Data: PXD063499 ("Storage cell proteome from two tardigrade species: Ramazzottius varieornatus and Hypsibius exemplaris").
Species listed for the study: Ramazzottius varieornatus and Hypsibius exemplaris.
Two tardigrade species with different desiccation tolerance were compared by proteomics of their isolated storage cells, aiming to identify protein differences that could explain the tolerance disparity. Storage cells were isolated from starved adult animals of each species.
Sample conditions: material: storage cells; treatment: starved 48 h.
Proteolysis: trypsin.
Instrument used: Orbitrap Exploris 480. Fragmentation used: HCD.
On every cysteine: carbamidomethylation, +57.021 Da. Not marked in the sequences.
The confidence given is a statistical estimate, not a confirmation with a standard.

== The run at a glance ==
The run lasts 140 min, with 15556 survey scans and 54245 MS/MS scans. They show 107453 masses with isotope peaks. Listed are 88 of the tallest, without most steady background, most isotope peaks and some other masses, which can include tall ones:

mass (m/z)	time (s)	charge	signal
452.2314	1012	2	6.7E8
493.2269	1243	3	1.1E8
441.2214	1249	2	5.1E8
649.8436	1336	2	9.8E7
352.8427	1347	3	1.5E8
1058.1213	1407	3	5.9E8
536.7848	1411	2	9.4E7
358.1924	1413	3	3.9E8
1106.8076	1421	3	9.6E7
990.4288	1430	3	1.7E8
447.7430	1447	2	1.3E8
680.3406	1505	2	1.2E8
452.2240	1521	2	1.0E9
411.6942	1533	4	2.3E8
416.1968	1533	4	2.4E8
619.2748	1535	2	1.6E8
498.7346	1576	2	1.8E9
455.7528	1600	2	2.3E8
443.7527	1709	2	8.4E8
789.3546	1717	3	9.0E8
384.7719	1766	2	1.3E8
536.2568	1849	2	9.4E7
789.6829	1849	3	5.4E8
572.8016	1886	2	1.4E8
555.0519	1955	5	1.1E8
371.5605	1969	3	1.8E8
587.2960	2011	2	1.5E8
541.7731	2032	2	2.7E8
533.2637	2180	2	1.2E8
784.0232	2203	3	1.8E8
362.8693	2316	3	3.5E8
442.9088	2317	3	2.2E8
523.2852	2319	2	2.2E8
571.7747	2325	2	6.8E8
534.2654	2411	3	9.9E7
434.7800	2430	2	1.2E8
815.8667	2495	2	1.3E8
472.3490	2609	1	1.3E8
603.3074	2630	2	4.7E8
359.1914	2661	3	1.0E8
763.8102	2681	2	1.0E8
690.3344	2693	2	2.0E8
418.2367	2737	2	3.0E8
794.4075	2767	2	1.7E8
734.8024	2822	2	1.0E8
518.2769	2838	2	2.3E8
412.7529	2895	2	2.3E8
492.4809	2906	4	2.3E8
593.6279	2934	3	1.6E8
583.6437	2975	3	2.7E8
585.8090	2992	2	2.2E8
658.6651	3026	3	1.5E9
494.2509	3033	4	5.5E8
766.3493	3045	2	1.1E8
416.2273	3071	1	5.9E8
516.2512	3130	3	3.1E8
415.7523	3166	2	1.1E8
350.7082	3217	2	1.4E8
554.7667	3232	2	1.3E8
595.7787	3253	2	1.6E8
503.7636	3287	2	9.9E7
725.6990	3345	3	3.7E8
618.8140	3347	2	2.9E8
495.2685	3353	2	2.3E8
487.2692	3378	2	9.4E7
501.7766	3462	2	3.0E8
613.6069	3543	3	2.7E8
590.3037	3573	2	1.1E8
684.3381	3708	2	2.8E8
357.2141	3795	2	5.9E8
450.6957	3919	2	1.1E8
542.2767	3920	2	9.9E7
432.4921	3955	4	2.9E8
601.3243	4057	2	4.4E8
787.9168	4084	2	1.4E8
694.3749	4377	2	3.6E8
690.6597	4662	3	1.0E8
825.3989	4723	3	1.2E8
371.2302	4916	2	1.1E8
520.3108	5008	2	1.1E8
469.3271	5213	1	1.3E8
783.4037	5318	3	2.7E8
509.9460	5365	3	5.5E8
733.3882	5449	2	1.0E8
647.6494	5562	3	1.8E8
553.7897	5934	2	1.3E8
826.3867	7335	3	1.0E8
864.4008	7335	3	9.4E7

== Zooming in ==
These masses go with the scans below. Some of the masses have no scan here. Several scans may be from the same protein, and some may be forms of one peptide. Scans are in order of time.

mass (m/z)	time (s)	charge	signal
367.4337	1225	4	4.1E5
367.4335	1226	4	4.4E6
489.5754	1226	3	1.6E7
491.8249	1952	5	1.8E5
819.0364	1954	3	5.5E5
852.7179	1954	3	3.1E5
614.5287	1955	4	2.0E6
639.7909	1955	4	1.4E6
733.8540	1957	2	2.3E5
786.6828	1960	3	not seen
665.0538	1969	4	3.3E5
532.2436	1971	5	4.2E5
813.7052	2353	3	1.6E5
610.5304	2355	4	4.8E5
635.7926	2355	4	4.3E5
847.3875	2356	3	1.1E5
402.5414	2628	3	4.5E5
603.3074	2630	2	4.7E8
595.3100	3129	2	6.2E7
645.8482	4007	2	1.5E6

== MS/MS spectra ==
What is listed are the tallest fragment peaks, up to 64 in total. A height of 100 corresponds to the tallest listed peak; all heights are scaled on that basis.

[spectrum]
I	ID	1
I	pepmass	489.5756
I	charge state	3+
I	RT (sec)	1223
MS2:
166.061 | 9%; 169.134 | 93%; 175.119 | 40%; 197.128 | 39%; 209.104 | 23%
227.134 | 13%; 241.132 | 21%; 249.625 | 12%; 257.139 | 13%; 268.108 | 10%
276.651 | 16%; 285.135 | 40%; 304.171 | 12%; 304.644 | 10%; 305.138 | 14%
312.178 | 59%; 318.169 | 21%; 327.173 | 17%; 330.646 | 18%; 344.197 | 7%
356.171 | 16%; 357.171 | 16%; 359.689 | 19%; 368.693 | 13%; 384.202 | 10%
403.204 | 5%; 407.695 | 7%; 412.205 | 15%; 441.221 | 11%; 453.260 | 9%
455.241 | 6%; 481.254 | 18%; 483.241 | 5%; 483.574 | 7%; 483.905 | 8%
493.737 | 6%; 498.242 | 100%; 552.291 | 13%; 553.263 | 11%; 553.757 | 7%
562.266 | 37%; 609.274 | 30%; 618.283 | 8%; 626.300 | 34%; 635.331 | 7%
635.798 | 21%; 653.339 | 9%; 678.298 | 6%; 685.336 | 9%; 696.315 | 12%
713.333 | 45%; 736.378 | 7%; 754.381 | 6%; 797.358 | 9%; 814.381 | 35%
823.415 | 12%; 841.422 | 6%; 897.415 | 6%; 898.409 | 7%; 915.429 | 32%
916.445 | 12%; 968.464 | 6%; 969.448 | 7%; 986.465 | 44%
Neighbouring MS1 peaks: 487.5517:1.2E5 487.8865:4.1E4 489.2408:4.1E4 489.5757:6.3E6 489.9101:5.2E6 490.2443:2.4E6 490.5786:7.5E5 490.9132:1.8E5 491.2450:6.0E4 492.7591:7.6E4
Peptide: PVFHATTSQGEHR
Chance of being right: 0.99
From: Vitellogenin (RvY_01073-1, A0A1D1UL42)
Explained peaks: 498.242 = y4, 169.134 = a2, 312.178 = y2, 713.333 = y6, 986.465 = y9, 175.119 = y1, 285.135 = internal FH, 197.128 = b2, 562.266 = y10^2, 814.381 = y7, 626.300 = y5, 915.429 = y8, 609.274 = y5-17, 209.104 = internal HA, 241.132 = b4^2, 318.169 = b6-18^2, 635.798 = y11^2, 481.254 = b4, 327.173 = b6^2, 357.171 = y6^2, 276.651 = b5^2, 356.171 = internal FHA, 412.205 = b8-18^2, 305.138 = y5-17^2, 257.139 = internal FH-28, 368.693 = b7-18^2, 552.291 = b5, 823.415 = b8-18, 249.625 = y4^2, 553.263 = y10-18^2, 441.221 = y3, 384.202 = internal VFH, 797.358 = y7-17, 453.260 = a4, 685.336 = y12^2, 653.339 = b6, 483.905 = precursor-17^3, 635.331 = b6-18, 553.757 = y10-17^2, 483.574 = precursor-18^3, 407.695 = y7^2, 898.409 = y8-17, 344.197 = b3, 969.448 = y9-17, 736.378 = b7-18, 493.737 = y9^2, 841.422 = b8, 455.241 = internal VFHA, 968.464 = y9-18, 897.415 = y8-18

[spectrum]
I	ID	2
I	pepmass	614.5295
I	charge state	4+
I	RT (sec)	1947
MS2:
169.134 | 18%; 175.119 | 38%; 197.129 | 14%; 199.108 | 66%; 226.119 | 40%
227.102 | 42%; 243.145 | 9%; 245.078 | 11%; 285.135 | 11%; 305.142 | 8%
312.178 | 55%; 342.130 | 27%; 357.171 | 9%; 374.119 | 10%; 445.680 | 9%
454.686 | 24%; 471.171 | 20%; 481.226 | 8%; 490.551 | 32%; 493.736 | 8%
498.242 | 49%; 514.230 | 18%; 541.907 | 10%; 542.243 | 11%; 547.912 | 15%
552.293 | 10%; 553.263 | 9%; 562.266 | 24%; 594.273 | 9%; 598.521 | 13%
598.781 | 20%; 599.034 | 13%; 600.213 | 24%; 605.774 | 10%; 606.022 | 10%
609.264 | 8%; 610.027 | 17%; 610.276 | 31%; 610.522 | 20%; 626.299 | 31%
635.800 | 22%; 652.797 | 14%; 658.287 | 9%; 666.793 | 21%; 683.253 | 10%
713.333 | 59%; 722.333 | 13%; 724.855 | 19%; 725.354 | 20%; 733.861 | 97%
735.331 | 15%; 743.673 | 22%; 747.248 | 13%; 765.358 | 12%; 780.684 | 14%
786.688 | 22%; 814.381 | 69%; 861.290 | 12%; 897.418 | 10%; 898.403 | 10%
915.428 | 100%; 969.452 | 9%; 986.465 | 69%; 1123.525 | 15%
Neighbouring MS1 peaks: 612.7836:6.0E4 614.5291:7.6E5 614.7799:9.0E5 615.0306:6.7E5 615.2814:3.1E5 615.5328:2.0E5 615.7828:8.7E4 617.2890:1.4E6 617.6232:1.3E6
Against scan 1, the neutral mass is about 988.38 Da heavier. Shared peaks include scan 1's y6, y6^2, y7, y8, y9, y9^2, y10^2 and y11^2.
Peptide: PEDEEM[Oxidation]NKPVFHATTSQGEHR
Chance of being right: 0.99
From: Vitellogenin (RvY_01073-1, A0A1D1UL42)
Explained peaks: 915.428 = y8, 733.861 = y13^2, 986.465 = y9, 814.381 = y7, 199.108 = a2, 713.333 = y6, 312.178 = y2, 498.242 = y4, 227.102 = b2, 175.119 = y1, 490.551 = b12^3, 610.276 = precursor-17^4, 626.299 = y5, 342.130 = b3, 600.213 = b5, 562.266 = y10^2, 743.673 = y19^3, 786.688 = y20^3, 635.800 = y11^2, 666.793 = b11^2, 725.354 = y13-17^2, 610.522 = precursor-17^4 iso1, 471.171 = b4, 724.855 = y13-18^2, 514.230 = b13^3, 169.134 = internal PV-28, 610.027 = precursor-18^4, 1123.525 = y10, 547.912 = b14^3, 197.129 = internal PV, 747.248 = b6, 861.290 = b7, 245.078 = internal ED, 285.135 = internal FH, 374.119 = internal EDE, 552.293 = internal PVFHA, 898.403 = y8-17, 683.253 = b6-64, 897.418 = y8-18, 553.263 = y10-18^2, 243.145 = internal NK, 357.171 = y6^2, 493.736 = y9^2, 305.142 = y5-17^2

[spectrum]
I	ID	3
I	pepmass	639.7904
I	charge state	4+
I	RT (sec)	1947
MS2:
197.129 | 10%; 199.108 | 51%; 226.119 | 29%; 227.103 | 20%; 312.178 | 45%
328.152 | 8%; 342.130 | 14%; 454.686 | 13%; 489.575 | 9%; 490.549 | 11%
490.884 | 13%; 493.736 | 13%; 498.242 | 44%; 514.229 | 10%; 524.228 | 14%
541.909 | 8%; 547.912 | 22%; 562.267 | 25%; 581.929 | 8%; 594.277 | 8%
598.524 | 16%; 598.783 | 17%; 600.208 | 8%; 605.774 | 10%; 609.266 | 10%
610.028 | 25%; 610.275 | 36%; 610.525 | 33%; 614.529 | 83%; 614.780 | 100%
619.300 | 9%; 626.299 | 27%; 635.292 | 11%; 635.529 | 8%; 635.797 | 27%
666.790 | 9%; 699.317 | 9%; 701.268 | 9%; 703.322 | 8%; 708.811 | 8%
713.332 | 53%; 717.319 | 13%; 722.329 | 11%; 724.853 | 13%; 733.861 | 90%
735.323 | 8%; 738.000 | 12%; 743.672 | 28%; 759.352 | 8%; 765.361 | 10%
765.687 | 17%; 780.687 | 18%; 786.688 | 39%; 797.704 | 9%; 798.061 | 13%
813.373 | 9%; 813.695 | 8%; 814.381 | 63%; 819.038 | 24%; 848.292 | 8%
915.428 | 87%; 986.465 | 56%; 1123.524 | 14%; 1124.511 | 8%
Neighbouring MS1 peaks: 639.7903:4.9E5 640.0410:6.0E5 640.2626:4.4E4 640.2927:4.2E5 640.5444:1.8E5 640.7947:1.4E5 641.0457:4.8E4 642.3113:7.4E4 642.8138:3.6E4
Against scan 2, the neutral mass is about 101.04 Da heavier. The two peak together, so the shorter may have broken off the longer in the ion source. Recurring here: scan 2's y9, y9^2, y10, y10^2, y11^2, y13^2, y19^3 and y20^3. Shifted by that mass, divided by the ion's charge: that scan's b2 to 328.152 (b3 here), b5 to 701.268 (b6 here), b6 to 848.292 (b7 here), b11^2 to 717.319 (b12^2 here), b12^3 to 524.228 (b13^3 here).
Peptide: TPEDEEM[Oxidation]NKPVFHATTSQGEHR
Chance of being right: 0.99
From: Vitellogenin (RvY_01073-1, A0A1D1UL42)
Explained peaks: 614.780 = y21^4 iso1, 733.861 = y13^2, 915.428 = y8, 614.529 = y21^4, 814.381 = y7, 986.465 = y9, 713.332 = y6, 199.108 = b2, 312.178 = y2, 498.242 = y4, 786.688 = y20^3, 743.672 = y19^3, 635.797 = y11^2, 626.299 = y5, 562.267 = y10^2, 819.038 = y21^3, 547.912 = b14^3, 227.103 = internal PE, 1123.524 = y10, 524.228 = b13^3, 342.130 = internal PED, 724.853 = y13-18^2, 717.319 = b12^2, 493.736 = y9^2, 635.292 = precursor-18^4, 197.129 = internal PV, 701.268 = b6, 619.300 = y16^3, 489.575 = y13^3, 635.529 = precursor-17^4, 848.292 = b7, 328.152 = b3

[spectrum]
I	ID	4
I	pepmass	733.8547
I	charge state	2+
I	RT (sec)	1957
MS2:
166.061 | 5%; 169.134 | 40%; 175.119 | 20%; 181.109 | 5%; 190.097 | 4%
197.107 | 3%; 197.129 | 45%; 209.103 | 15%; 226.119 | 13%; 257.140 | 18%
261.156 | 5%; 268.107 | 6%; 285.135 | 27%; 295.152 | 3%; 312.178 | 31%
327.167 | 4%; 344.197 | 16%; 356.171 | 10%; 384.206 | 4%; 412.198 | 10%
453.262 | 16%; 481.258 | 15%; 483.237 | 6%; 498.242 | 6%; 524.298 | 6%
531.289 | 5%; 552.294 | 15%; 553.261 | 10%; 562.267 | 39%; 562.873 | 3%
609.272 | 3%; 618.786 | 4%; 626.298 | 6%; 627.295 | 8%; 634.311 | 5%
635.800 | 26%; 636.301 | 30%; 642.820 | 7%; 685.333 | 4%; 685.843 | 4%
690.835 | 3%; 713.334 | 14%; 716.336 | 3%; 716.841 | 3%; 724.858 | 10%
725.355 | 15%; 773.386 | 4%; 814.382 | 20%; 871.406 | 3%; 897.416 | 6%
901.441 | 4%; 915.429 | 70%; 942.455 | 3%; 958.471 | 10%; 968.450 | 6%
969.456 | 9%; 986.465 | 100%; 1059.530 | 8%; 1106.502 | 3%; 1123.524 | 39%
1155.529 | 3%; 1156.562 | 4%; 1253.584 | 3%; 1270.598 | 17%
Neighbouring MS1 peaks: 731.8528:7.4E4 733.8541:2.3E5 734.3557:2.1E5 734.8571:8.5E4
Same neutral mass as scan 1, at another charge, but 12 min later. Recurring here: that scan's y5, y6, y7, y8, y9, y10^2, y11^2 and y12^2.
Peptide: PVFHATTSQGEHR
Chance of being right: 0.90
From: Vitellogenin (RvY_01073-1, A0A1D1UL42)
Explained peaks: 986.465 = y9, 915.429 = y8, 197.129 = b2, 169.134 = a2, 562.267 = y10^2, 1123.524 = y10, 312.178 = y2, 636.301 = y11^2 iso1, 285.135 = internal FH, 635.800 = y11^2, 175.119 = y1, 814.382 = y7, 257.140 = internal FH-28, 1270.598 = y11, 344.197 = b3, 453.262 = a4, 552.294 = b5, 209.103 = internal HA, 481.258 = b4, 725.355 = precursor-18^2 iso1, 713.334 = y6, 356.171 = internal FHA, 724.858 = precursor-18^2, 553.261 = y10-18^2, 897.416 = y8-18, 498.242 = y4, 626.298 = y5, 968.450 = y9-18, 524.298 = a5, 181.109 = internal HA-28, 685.333 = y12^2, 384.206 = internal VFH, 295.152 = y2-17, 1106.502 = y10-17, 609.272 = y5-17

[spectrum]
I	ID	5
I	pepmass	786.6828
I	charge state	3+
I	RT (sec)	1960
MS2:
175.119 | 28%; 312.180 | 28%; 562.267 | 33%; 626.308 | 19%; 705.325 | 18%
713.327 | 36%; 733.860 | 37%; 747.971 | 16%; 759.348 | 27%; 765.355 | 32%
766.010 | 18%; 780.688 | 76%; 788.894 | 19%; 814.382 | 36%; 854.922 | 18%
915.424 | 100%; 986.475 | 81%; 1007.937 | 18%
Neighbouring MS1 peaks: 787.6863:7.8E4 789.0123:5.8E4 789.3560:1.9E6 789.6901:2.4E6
Against scan 2, this peptide measures about 97.06 Da lighter. Shared peaks include that scan's y2, y5, y6, y7, y8, y9, y10^2 and y13^2.
Peptide: EDEEM[Oxidation]NKPVFHATTSQGEHR
Chance of being right: 0.99
From: Vitellogenin (RvY_01073-1, A0A1D1UL42)
Explained peaks: 915.424 = y8, 986.475 = y9, 780.688 = precursor-18^3, 733.860 = y13^2, 713.327 = y6, 814.382 = y7, 562.267 = y10^2, 765.355 = precursor-64^3, 175.119 = y1, 312.180 = y2, 626.308 = y5, 788.894 = y14-18^2, 854.922 = y15^2

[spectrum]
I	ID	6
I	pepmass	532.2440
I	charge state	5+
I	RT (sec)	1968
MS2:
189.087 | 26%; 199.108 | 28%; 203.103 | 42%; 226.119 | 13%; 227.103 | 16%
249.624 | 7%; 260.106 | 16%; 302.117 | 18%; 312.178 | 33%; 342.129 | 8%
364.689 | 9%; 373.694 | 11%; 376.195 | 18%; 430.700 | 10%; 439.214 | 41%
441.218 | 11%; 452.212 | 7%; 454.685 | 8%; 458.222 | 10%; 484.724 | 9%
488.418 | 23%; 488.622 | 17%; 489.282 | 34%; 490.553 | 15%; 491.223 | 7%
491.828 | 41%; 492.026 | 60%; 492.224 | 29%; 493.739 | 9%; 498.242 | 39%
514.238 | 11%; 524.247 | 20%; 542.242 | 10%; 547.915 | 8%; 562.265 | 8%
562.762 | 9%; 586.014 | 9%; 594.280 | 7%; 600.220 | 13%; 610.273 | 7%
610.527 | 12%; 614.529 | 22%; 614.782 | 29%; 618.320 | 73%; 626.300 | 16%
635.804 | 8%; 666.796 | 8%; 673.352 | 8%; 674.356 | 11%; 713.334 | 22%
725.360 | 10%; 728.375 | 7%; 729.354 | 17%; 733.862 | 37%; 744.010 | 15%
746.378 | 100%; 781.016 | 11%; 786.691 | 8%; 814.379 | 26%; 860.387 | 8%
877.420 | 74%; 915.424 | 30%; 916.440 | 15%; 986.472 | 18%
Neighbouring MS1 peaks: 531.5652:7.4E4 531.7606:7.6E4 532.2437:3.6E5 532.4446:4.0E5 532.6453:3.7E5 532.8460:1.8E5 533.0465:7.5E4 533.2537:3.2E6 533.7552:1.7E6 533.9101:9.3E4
Against scan 3, this peptide measures about 101.05 Da heavier. Shared peaks include scan 3's y7, y8, y9, y9^2, y10^2, y11^2, y13^2 and y20^3.
Peptide: TTPEDEEM[Oxidation]NKPVFHATTSQGEHR
Chance of being right: 0.95
From: Vitellogenin (RvY_01073-1, A0A1D1UL42)
Explained peaks: 492.026 = y21^5 iso1, 203.103 = b2, 491.828 = y21^5, 498.242 = y4, 733.862 = y13^2, 312.178 = y2, 915.424 = y8, 492.224 = y21^5 iso2, 814.379 = y7, 713.334 = y6, 986.472 = y9, 626.300 = y5, 441.218 = y3, 458.222 = y8^2, 562.762 = y10^2 iso1, 493.739 = y9^2, 484.724 = y9-18^2, 562.265 = y10^2, 635.804 = y11^2, 342.129 = internal PED, 786.691 = y20^3, 249.624 = y4^2

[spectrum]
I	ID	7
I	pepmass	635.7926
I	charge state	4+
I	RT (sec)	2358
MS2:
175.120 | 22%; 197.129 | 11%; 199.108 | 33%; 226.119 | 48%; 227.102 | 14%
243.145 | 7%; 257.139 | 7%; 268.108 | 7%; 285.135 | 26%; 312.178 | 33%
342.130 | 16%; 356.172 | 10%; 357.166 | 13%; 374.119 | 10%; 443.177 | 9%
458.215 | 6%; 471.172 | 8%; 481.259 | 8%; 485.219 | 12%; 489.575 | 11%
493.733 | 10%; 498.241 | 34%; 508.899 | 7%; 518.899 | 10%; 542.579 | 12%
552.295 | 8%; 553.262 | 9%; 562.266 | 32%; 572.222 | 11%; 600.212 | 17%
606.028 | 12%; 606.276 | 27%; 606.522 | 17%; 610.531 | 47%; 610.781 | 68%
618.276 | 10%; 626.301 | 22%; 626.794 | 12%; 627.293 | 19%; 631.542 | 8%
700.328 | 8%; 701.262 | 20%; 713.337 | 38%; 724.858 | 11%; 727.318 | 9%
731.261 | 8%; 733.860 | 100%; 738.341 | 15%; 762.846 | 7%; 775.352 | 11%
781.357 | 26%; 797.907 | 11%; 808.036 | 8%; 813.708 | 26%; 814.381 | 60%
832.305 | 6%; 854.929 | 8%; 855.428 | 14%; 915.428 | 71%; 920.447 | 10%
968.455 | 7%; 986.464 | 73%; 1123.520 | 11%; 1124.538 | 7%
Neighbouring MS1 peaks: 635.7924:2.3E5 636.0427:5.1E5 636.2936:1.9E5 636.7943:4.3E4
Against scan 3, this peptide measures about 15.99 Da lighter. The peaks in common include that scan's y7, y8, y9, y9^2, y10, y10^2, y13^2 and y13^3. Shifted by that mass, divided by the ion's charge: scan 3's b7 to 832.305, b13^3 to 518.899, b14^3 to 542.579, y19^3 to 738.341, y20^3 to 781.357.
Peptide: TPEDEEMNKPVFHATTSQGEHR
Chance of being right: 0.99
From: Vitellogenin (RvY_01073-1, A0A1D1UL42)
Explained peaks: 733.860 = y13^2, 986.464 = y9, 915.428 = y8, 610.781 = y21^4 iso1, 814.381 = y7, 610.531 = y21^4, 713.337 = y6, 498.241 = y4, 199.108 = b2, 312.178 = y2, 562.266 = y10^2, 285.135 = internal FH, 813.708 = y21^3, 781.357 = y20^3, 175.120 = y1, 626.301 = y5, 701.262 = b6, 627.293 = y11-17^2, 600.212 = internal PEDEE, 342.130 = internal PED, 738.341 = y19^3, 227.102 = internal PE, 855.428 = y15^2 iso1, 357.166 = y6^2, 542.579 = b14^3, 626.794 = y11-18^2, 485.219 = y9-17^2, 197.129 = internal PV, 1123.520 = y10, 724.858 = y13-18^2, 489.575 = y13^3, 797.907 = y14^2, 572.222 = b5, 374.119 = internal EDE, 518.899 = b13^3, 356.172 = internal FHA, 920.447 = y16^2, 493.733 = y9^2, 443.177 = b4, 553.262 = y10-18^2, 481.259 = internal PVFH, 552.295 = internal PVFHA, 631.542 = precursor-17^4, 471.172 = internal PEDE, 854.929 = y15^2, 243.145 = internal NK, 968.455 = y9-18, 257.139 = internal FH-28, 458.215 = y8^2, 832.305 = b7

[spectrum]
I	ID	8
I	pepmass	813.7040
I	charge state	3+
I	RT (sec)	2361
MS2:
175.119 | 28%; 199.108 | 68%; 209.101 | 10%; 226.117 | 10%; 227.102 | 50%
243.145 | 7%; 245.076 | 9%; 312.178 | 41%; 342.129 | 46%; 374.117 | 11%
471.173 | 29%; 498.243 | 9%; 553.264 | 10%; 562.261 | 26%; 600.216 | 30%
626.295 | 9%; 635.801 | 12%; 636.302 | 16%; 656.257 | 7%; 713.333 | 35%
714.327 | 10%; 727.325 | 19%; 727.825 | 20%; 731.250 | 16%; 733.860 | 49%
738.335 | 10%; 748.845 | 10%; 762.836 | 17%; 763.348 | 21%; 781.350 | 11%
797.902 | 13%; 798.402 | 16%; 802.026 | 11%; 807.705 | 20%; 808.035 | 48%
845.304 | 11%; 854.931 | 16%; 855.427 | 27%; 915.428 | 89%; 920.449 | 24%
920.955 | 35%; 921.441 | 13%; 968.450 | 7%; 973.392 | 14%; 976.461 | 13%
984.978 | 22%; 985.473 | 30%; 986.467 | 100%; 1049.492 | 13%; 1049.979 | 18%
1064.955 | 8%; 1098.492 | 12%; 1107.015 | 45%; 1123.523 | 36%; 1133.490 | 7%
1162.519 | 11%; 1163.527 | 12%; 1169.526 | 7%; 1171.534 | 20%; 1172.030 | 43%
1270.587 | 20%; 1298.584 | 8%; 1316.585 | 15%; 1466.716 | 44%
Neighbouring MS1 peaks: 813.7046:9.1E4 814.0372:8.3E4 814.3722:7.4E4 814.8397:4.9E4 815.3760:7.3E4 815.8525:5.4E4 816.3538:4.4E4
Compared with scan 2, this peptide measures about 16.00 Da lighter. Recurring here: that scan's y5, y6, y8, y9, y10, y10^2, y11^2 and y13^2. Moved by the same mass, divided by the ion's charge: scan 2's b6 to 731.250, b7 to 845.304, y19^3 to 738.335, y20^3 to 781.350.
Peptide: PEDEEMNKPVFHATTSQGEHR
Chance of being right: 0.99
From: Vitellogenin (RvY_01073-1, A0A1D1UL42)
Explained peaks: 986.467 = y9, 915.428 = y8, 199.108 = a2, 227.102 = b2, 733.860 = y13^2, 808.035 = precursor-17^3, 342.129 = b3, 1107.015 = y19^2, 1466.716 = y13, 1172.030 = y20^2 iso1, 312.178 = y2, 1123.523 = y10, 713.333 = y6, 920.955 = y16^2 iso1, 600.216 = b5, 985.473 = y17^2 iso1, 471.173 = b4, 175.119 = y1, 855.427 = y15^2 iso1, 562.261 = y10^2, 920.449 = y16^2, 984.978 = y17^2, 1270.587 = y11, 727.825 = b12^2 iso1, 1171.534 = y20^2, 807.705 = precursor-18^3, 727.325 = b12^2, 762.836 = b13^2, 731.250 = b6, 854.931 = y15^2, 636.302 = y11^2 iso1, 798.402 = y14^2 iso1, 1316.585 = b11, 973.392 = b8, 1049.492 = y18^2, 797.902 = y14^2, 976.461 = y17-17^2, 635.801 = y11^2, 1098.492 = y19-17^2, 781.350 = y20^3, 374.117 = internal EDE, 845.304 = b7, 1162.519 = y20-18^2, 553.264 = y10-18^2, 209.101 = internal HA, 738.335 = y19^3, 626.295 = y5, 498.243 = y4, 245.076 = internal ED, 1298.584 = b11-18, 1169.526 = b10, 968.450 = y9-18, 243.145 = internal NK

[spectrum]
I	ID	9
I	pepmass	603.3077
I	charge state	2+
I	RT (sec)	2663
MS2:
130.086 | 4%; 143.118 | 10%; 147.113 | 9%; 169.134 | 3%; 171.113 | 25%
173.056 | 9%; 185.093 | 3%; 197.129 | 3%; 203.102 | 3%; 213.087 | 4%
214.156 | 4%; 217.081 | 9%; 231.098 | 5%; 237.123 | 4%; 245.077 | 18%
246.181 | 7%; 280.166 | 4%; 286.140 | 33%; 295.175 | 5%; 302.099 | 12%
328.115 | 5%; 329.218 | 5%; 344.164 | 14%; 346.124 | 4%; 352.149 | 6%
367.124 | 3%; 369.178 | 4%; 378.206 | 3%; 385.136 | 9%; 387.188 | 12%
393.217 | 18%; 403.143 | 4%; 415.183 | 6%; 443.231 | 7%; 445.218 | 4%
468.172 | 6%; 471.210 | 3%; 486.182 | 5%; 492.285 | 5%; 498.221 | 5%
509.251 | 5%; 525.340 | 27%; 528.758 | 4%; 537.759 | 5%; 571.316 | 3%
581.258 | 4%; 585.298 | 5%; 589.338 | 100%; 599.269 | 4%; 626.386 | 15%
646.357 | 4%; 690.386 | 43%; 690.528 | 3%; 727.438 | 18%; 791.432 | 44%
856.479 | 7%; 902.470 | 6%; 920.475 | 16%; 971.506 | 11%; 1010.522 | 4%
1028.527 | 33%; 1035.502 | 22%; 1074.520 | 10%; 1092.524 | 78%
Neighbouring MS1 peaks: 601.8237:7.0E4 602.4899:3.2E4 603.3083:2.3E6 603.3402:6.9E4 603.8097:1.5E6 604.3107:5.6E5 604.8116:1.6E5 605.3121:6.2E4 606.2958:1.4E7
Peptide: IGDETTPVM[Oxidation]VK
Chance of being right: 0.99
From: Vitellogenin (RvY_01073-1, A0A1D1UL42)
Explained peaks: 589.338 = y5, 1092.524 = y10, 791.432 = y7, 690.386 = y6, 1028.527 = y10-64, 286.140 = b3, 525.340 = y5-64, 171.113 = b2, 1035.502 = y9, 393.217 = y3, 727.438 = y7-64, 245.077 = internal DE, 920.475 = y8, 626.386 = y6-64, 344.164 = internal PVM[Oxidation], 302.099 = internal GDE, 387.188 = a4, 971.506 = y9-64, 143.118 = a2, 1074.520 = y10-18, 147.113 = y1, 173.056 = internal GD, 217.081 = internal DE-28, 443.231 = internal PVM[Oxidation]V, 856.479 = y8-64, 246.181 = y2, 902.470 = y8-18, 415.183 = b4, 537.759 = y10-18^2, 498.221 = b5-18, 329.218 = y3-64, 509.251 = y9-18^2, 328.115 = internal DET-18, 231.098 = internal ET, 492.285 = y4, 295.175 = y5^2, 599.269 = b6-18, 346.124 = internal DET, 213.087 = internal ET-18, 403.143 = internal GDET, 130.086 = y1-17, 169.134 = internal PV-28, 203.102 = internal TT, 185.093 = internal TT-18, 197.129 = internal PV

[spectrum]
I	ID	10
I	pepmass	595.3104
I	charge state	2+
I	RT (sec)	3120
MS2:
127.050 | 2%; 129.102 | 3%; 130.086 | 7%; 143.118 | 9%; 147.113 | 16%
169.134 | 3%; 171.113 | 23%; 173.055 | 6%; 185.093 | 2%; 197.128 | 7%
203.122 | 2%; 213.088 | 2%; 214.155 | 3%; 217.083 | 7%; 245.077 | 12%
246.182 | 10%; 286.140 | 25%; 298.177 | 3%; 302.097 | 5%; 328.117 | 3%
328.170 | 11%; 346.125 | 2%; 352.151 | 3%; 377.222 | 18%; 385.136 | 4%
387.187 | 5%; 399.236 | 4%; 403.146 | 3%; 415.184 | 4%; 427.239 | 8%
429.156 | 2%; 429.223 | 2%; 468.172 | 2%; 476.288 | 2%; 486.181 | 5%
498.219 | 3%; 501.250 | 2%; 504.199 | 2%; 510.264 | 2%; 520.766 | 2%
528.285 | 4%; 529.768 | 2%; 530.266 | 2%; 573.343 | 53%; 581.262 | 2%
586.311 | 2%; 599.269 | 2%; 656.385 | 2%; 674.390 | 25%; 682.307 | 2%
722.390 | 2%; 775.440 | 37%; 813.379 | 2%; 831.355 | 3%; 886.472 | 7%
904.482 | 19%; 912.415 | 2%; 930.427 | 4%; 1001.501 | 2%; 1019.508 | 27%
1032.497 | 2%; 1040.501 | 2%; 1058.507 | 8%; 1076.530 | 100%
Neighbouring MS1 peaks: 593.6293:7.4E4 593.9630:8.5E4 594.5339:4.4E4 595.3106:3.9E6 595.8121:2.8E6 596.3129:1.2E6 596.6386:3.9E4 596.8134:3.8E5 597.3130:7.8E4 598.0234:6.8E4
Compared with scan 9, the neutral mass is about 15.99 Da lighter. Recurring here: that scan's b2, b3, b4, y1 and y2. Shifted by that mass: that scan's y3 to 377.222, y4 to 476.288, y5 to 573.343, y6 to 674.390, y7 to 775.440.
Peptide: IGDETTPVMVK
Chance of being right: 0.99
From: Vitellogenin (RvY_01073-1, A0A1D1UL42)
Explained peaks: 1076.530 = y10, 573.343 = y5, 775.440 = y7, 1019.508 = y9, 286.140 = b3, 674.390 = y6, 171.113 = b2, 904.482 = y8, 377.222 = y3, 147.113 = y1, 245.077 = internal DE, 328.170 = internal PVM, 246.182 = y2, 143.118 = a2, 427.239 = internal PVMV, 130.086 = y1-17, 217.083 = internal DE-28, 197.128 = internal PV, 886.472 = y8-18, 173.055 = internal GD, 302.097 = internal GDE, 387.187 = a4, 415.184 = b4, 169.134 = internal PV-28, 129.102 = y1-18, 403.146 = internal GDET, 498.219 = b5-18, 328.117 = internal DET-18, 298.177 = internal TPV, 501.250 = y9-18^2, 476.288 = y4, 1001.501 = y9-18, 599.269 = b6-18, 510.264 = y9^2, 346.125 = internal DET, 656.385 = y6-18, 586.311 = precursor-18^2, 529.768 = y10-18^2

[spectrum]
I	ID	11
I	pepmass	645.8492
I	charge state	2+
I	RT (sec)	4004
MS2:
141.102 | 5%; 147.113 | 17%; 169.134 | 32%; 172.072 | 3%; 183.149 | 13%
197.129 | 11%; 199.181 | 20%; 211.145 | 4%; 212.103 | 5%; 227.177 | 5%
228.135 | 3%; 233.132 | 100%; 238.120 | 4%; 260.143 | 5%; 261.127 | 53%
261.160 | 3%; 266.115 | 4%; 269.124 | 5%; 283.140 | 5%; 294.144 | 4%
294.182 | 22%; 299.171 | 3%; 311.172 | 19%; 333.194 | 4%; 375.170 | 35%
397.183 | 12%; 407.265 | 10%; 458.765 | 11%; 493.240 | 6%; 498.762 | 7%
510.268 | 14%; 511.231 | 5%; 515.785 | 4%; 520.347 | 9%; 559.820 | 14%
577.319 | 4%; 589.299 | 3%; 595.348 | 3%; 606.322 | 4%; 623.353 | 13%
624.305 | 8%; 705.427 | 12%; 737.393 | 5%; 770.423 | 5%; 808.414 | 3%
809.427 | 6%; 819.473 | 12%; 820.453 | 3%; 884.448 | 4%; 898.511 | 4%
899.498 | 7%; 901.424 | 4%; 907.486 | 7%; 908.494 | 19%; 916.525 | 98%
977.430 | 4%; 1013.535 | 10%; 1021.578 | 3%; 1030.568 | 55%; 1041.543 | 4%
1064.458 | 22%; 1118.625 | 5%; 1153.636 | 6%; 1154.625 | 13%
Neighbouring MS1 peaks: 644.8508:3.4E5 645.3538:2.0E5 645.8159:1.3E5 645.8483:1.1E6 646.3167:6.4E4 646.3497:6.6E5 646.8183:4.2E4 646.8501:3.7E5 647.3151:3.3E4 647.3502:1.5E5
Peptide: M[Oxidation]INPNGQIIFK
Chance of being right: 0.99
From: Vitellogenin (RvY_01073-1, A0A1D1UL42)
Explained peaks: 233.132 = a2, 916.525 = y8, 1030.568 = y9, 261.127 = b2, 375.170 = b3, 294.182 = y2, 199.181 = internal II-28, 311.172 = b3-64, 147.113 = y1, 510.268 = internal PNGQI, 623.353 = internal PNGQII, 705.427 = y6, 819.473 = y7, 397.183 = internal PNGQ, 458.765 = y8^2, 197.129 = b2-64, 1013.535 = y9-17, 407.265 = y3, 520.347 = y4, 899.498 = y8-17, 269.124 = internal PNG, 212.103 = internal NP, 227.177 = internal II, 515.785 = y9^2, 172.072 = internal NG, 261.160 = internal IF, 299.171 = internal GQI, 228.135 = internal IN

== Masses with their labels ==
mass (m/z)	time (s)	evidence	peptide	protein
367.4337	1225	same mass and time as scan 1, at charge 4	PVFHATTSQGEHR	Vitellogenin (A0A1D1UL42)
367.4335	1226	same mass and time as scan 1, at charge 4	PVFHATTSQGEHR	Vitellogenin (A0A1D1UL42)
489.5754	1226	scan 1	PVFHATTSQGEHR	Vitellogenin (A0A1D1UL42)
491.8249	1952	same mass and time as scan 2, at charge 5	PEDEEM[Oxidation]NKPVFHATTSQGEHR	Vitellogenin (A0A1D1UL42)
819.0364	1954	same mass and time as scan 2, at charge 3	PEDEEM[Oxidation]NKPVFHATTSQGEHR	Vitellogenin (A0A1D1UL42)
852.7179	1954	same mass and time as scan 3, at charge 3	TPEDEEM[Oxidation]NKPVFHATTSQGEHR	Vitellogenin (A0A1D1UL42)
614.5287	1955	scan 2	PEDEEM[Oxidation]NKPVFHATTSQGEHR	Vitellogenin (A0A1D1UL42)
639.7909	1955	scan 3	TPEDEEM[Oxidation]NKPVFHATTSQGEHR	Vitellogenin (A0A1D1UL42)
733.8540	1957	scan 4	PVFHATTSQGEHR	Vitellogenin (A0A1D1UL42)
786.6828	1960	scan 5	EDEEM[Oxidation]NKPVFHATTSQGEHR	Vitellogenin (A0A1D1UL42)
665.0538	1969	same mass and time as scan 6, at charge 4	TTPEDEEM[Oxidation]NKPVFHATTSQGEHR	Vitellogenin (A0A1D1UL42)
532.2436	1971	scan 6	TTPEDEEM[Oxidation]NKPVFHATTSQGEHR	Vitellogenin (A0A1D1UL42)
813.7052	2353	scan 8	PEDEEMNKPVFHATTSQGEHR	Vitellogenin (A0A1D1UL42)
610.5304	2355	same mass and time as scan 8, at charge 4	PEDEEMNKPVFHATTSQGEHR	Vitellogenin (A0A1D1UL42)
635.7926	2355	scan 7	TPEDEEMNKPVFHATTSQGEHR	Vitellogenin (A0A1D1UL42)
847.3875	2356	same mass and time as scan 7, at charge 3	TPEDEEMNKPVFHATTSQGEHR	Vitellogenin (A0A1D1UL42)
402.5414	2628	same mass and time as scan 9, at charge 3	IGDETTPVM[Oxidation]VK	Vitellogenin (A0A1D1UL42)
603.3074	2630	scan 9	IGDETTPVM[Oxidation]VK	Vitellogenin (A0A1D1UL42)
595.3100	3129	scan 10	IGDETTPVMVK	Vitellogenin (A0A1D1UL42)
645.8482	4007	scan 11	M[Oxidation]INPNGQIIFK	Vitellogenin (A0A1D1UL42)

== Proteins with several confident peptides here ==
- Scans 1, 2, 3, 4, 5, 6, 7, 8, 9, 10 and 11: 7 peptides of Vitellogenin (RvY_01073-1, A0A1D1UL42). These scans cover residues 1117-1139, 1152-1162 and 1192-1202 of its 1785 residues.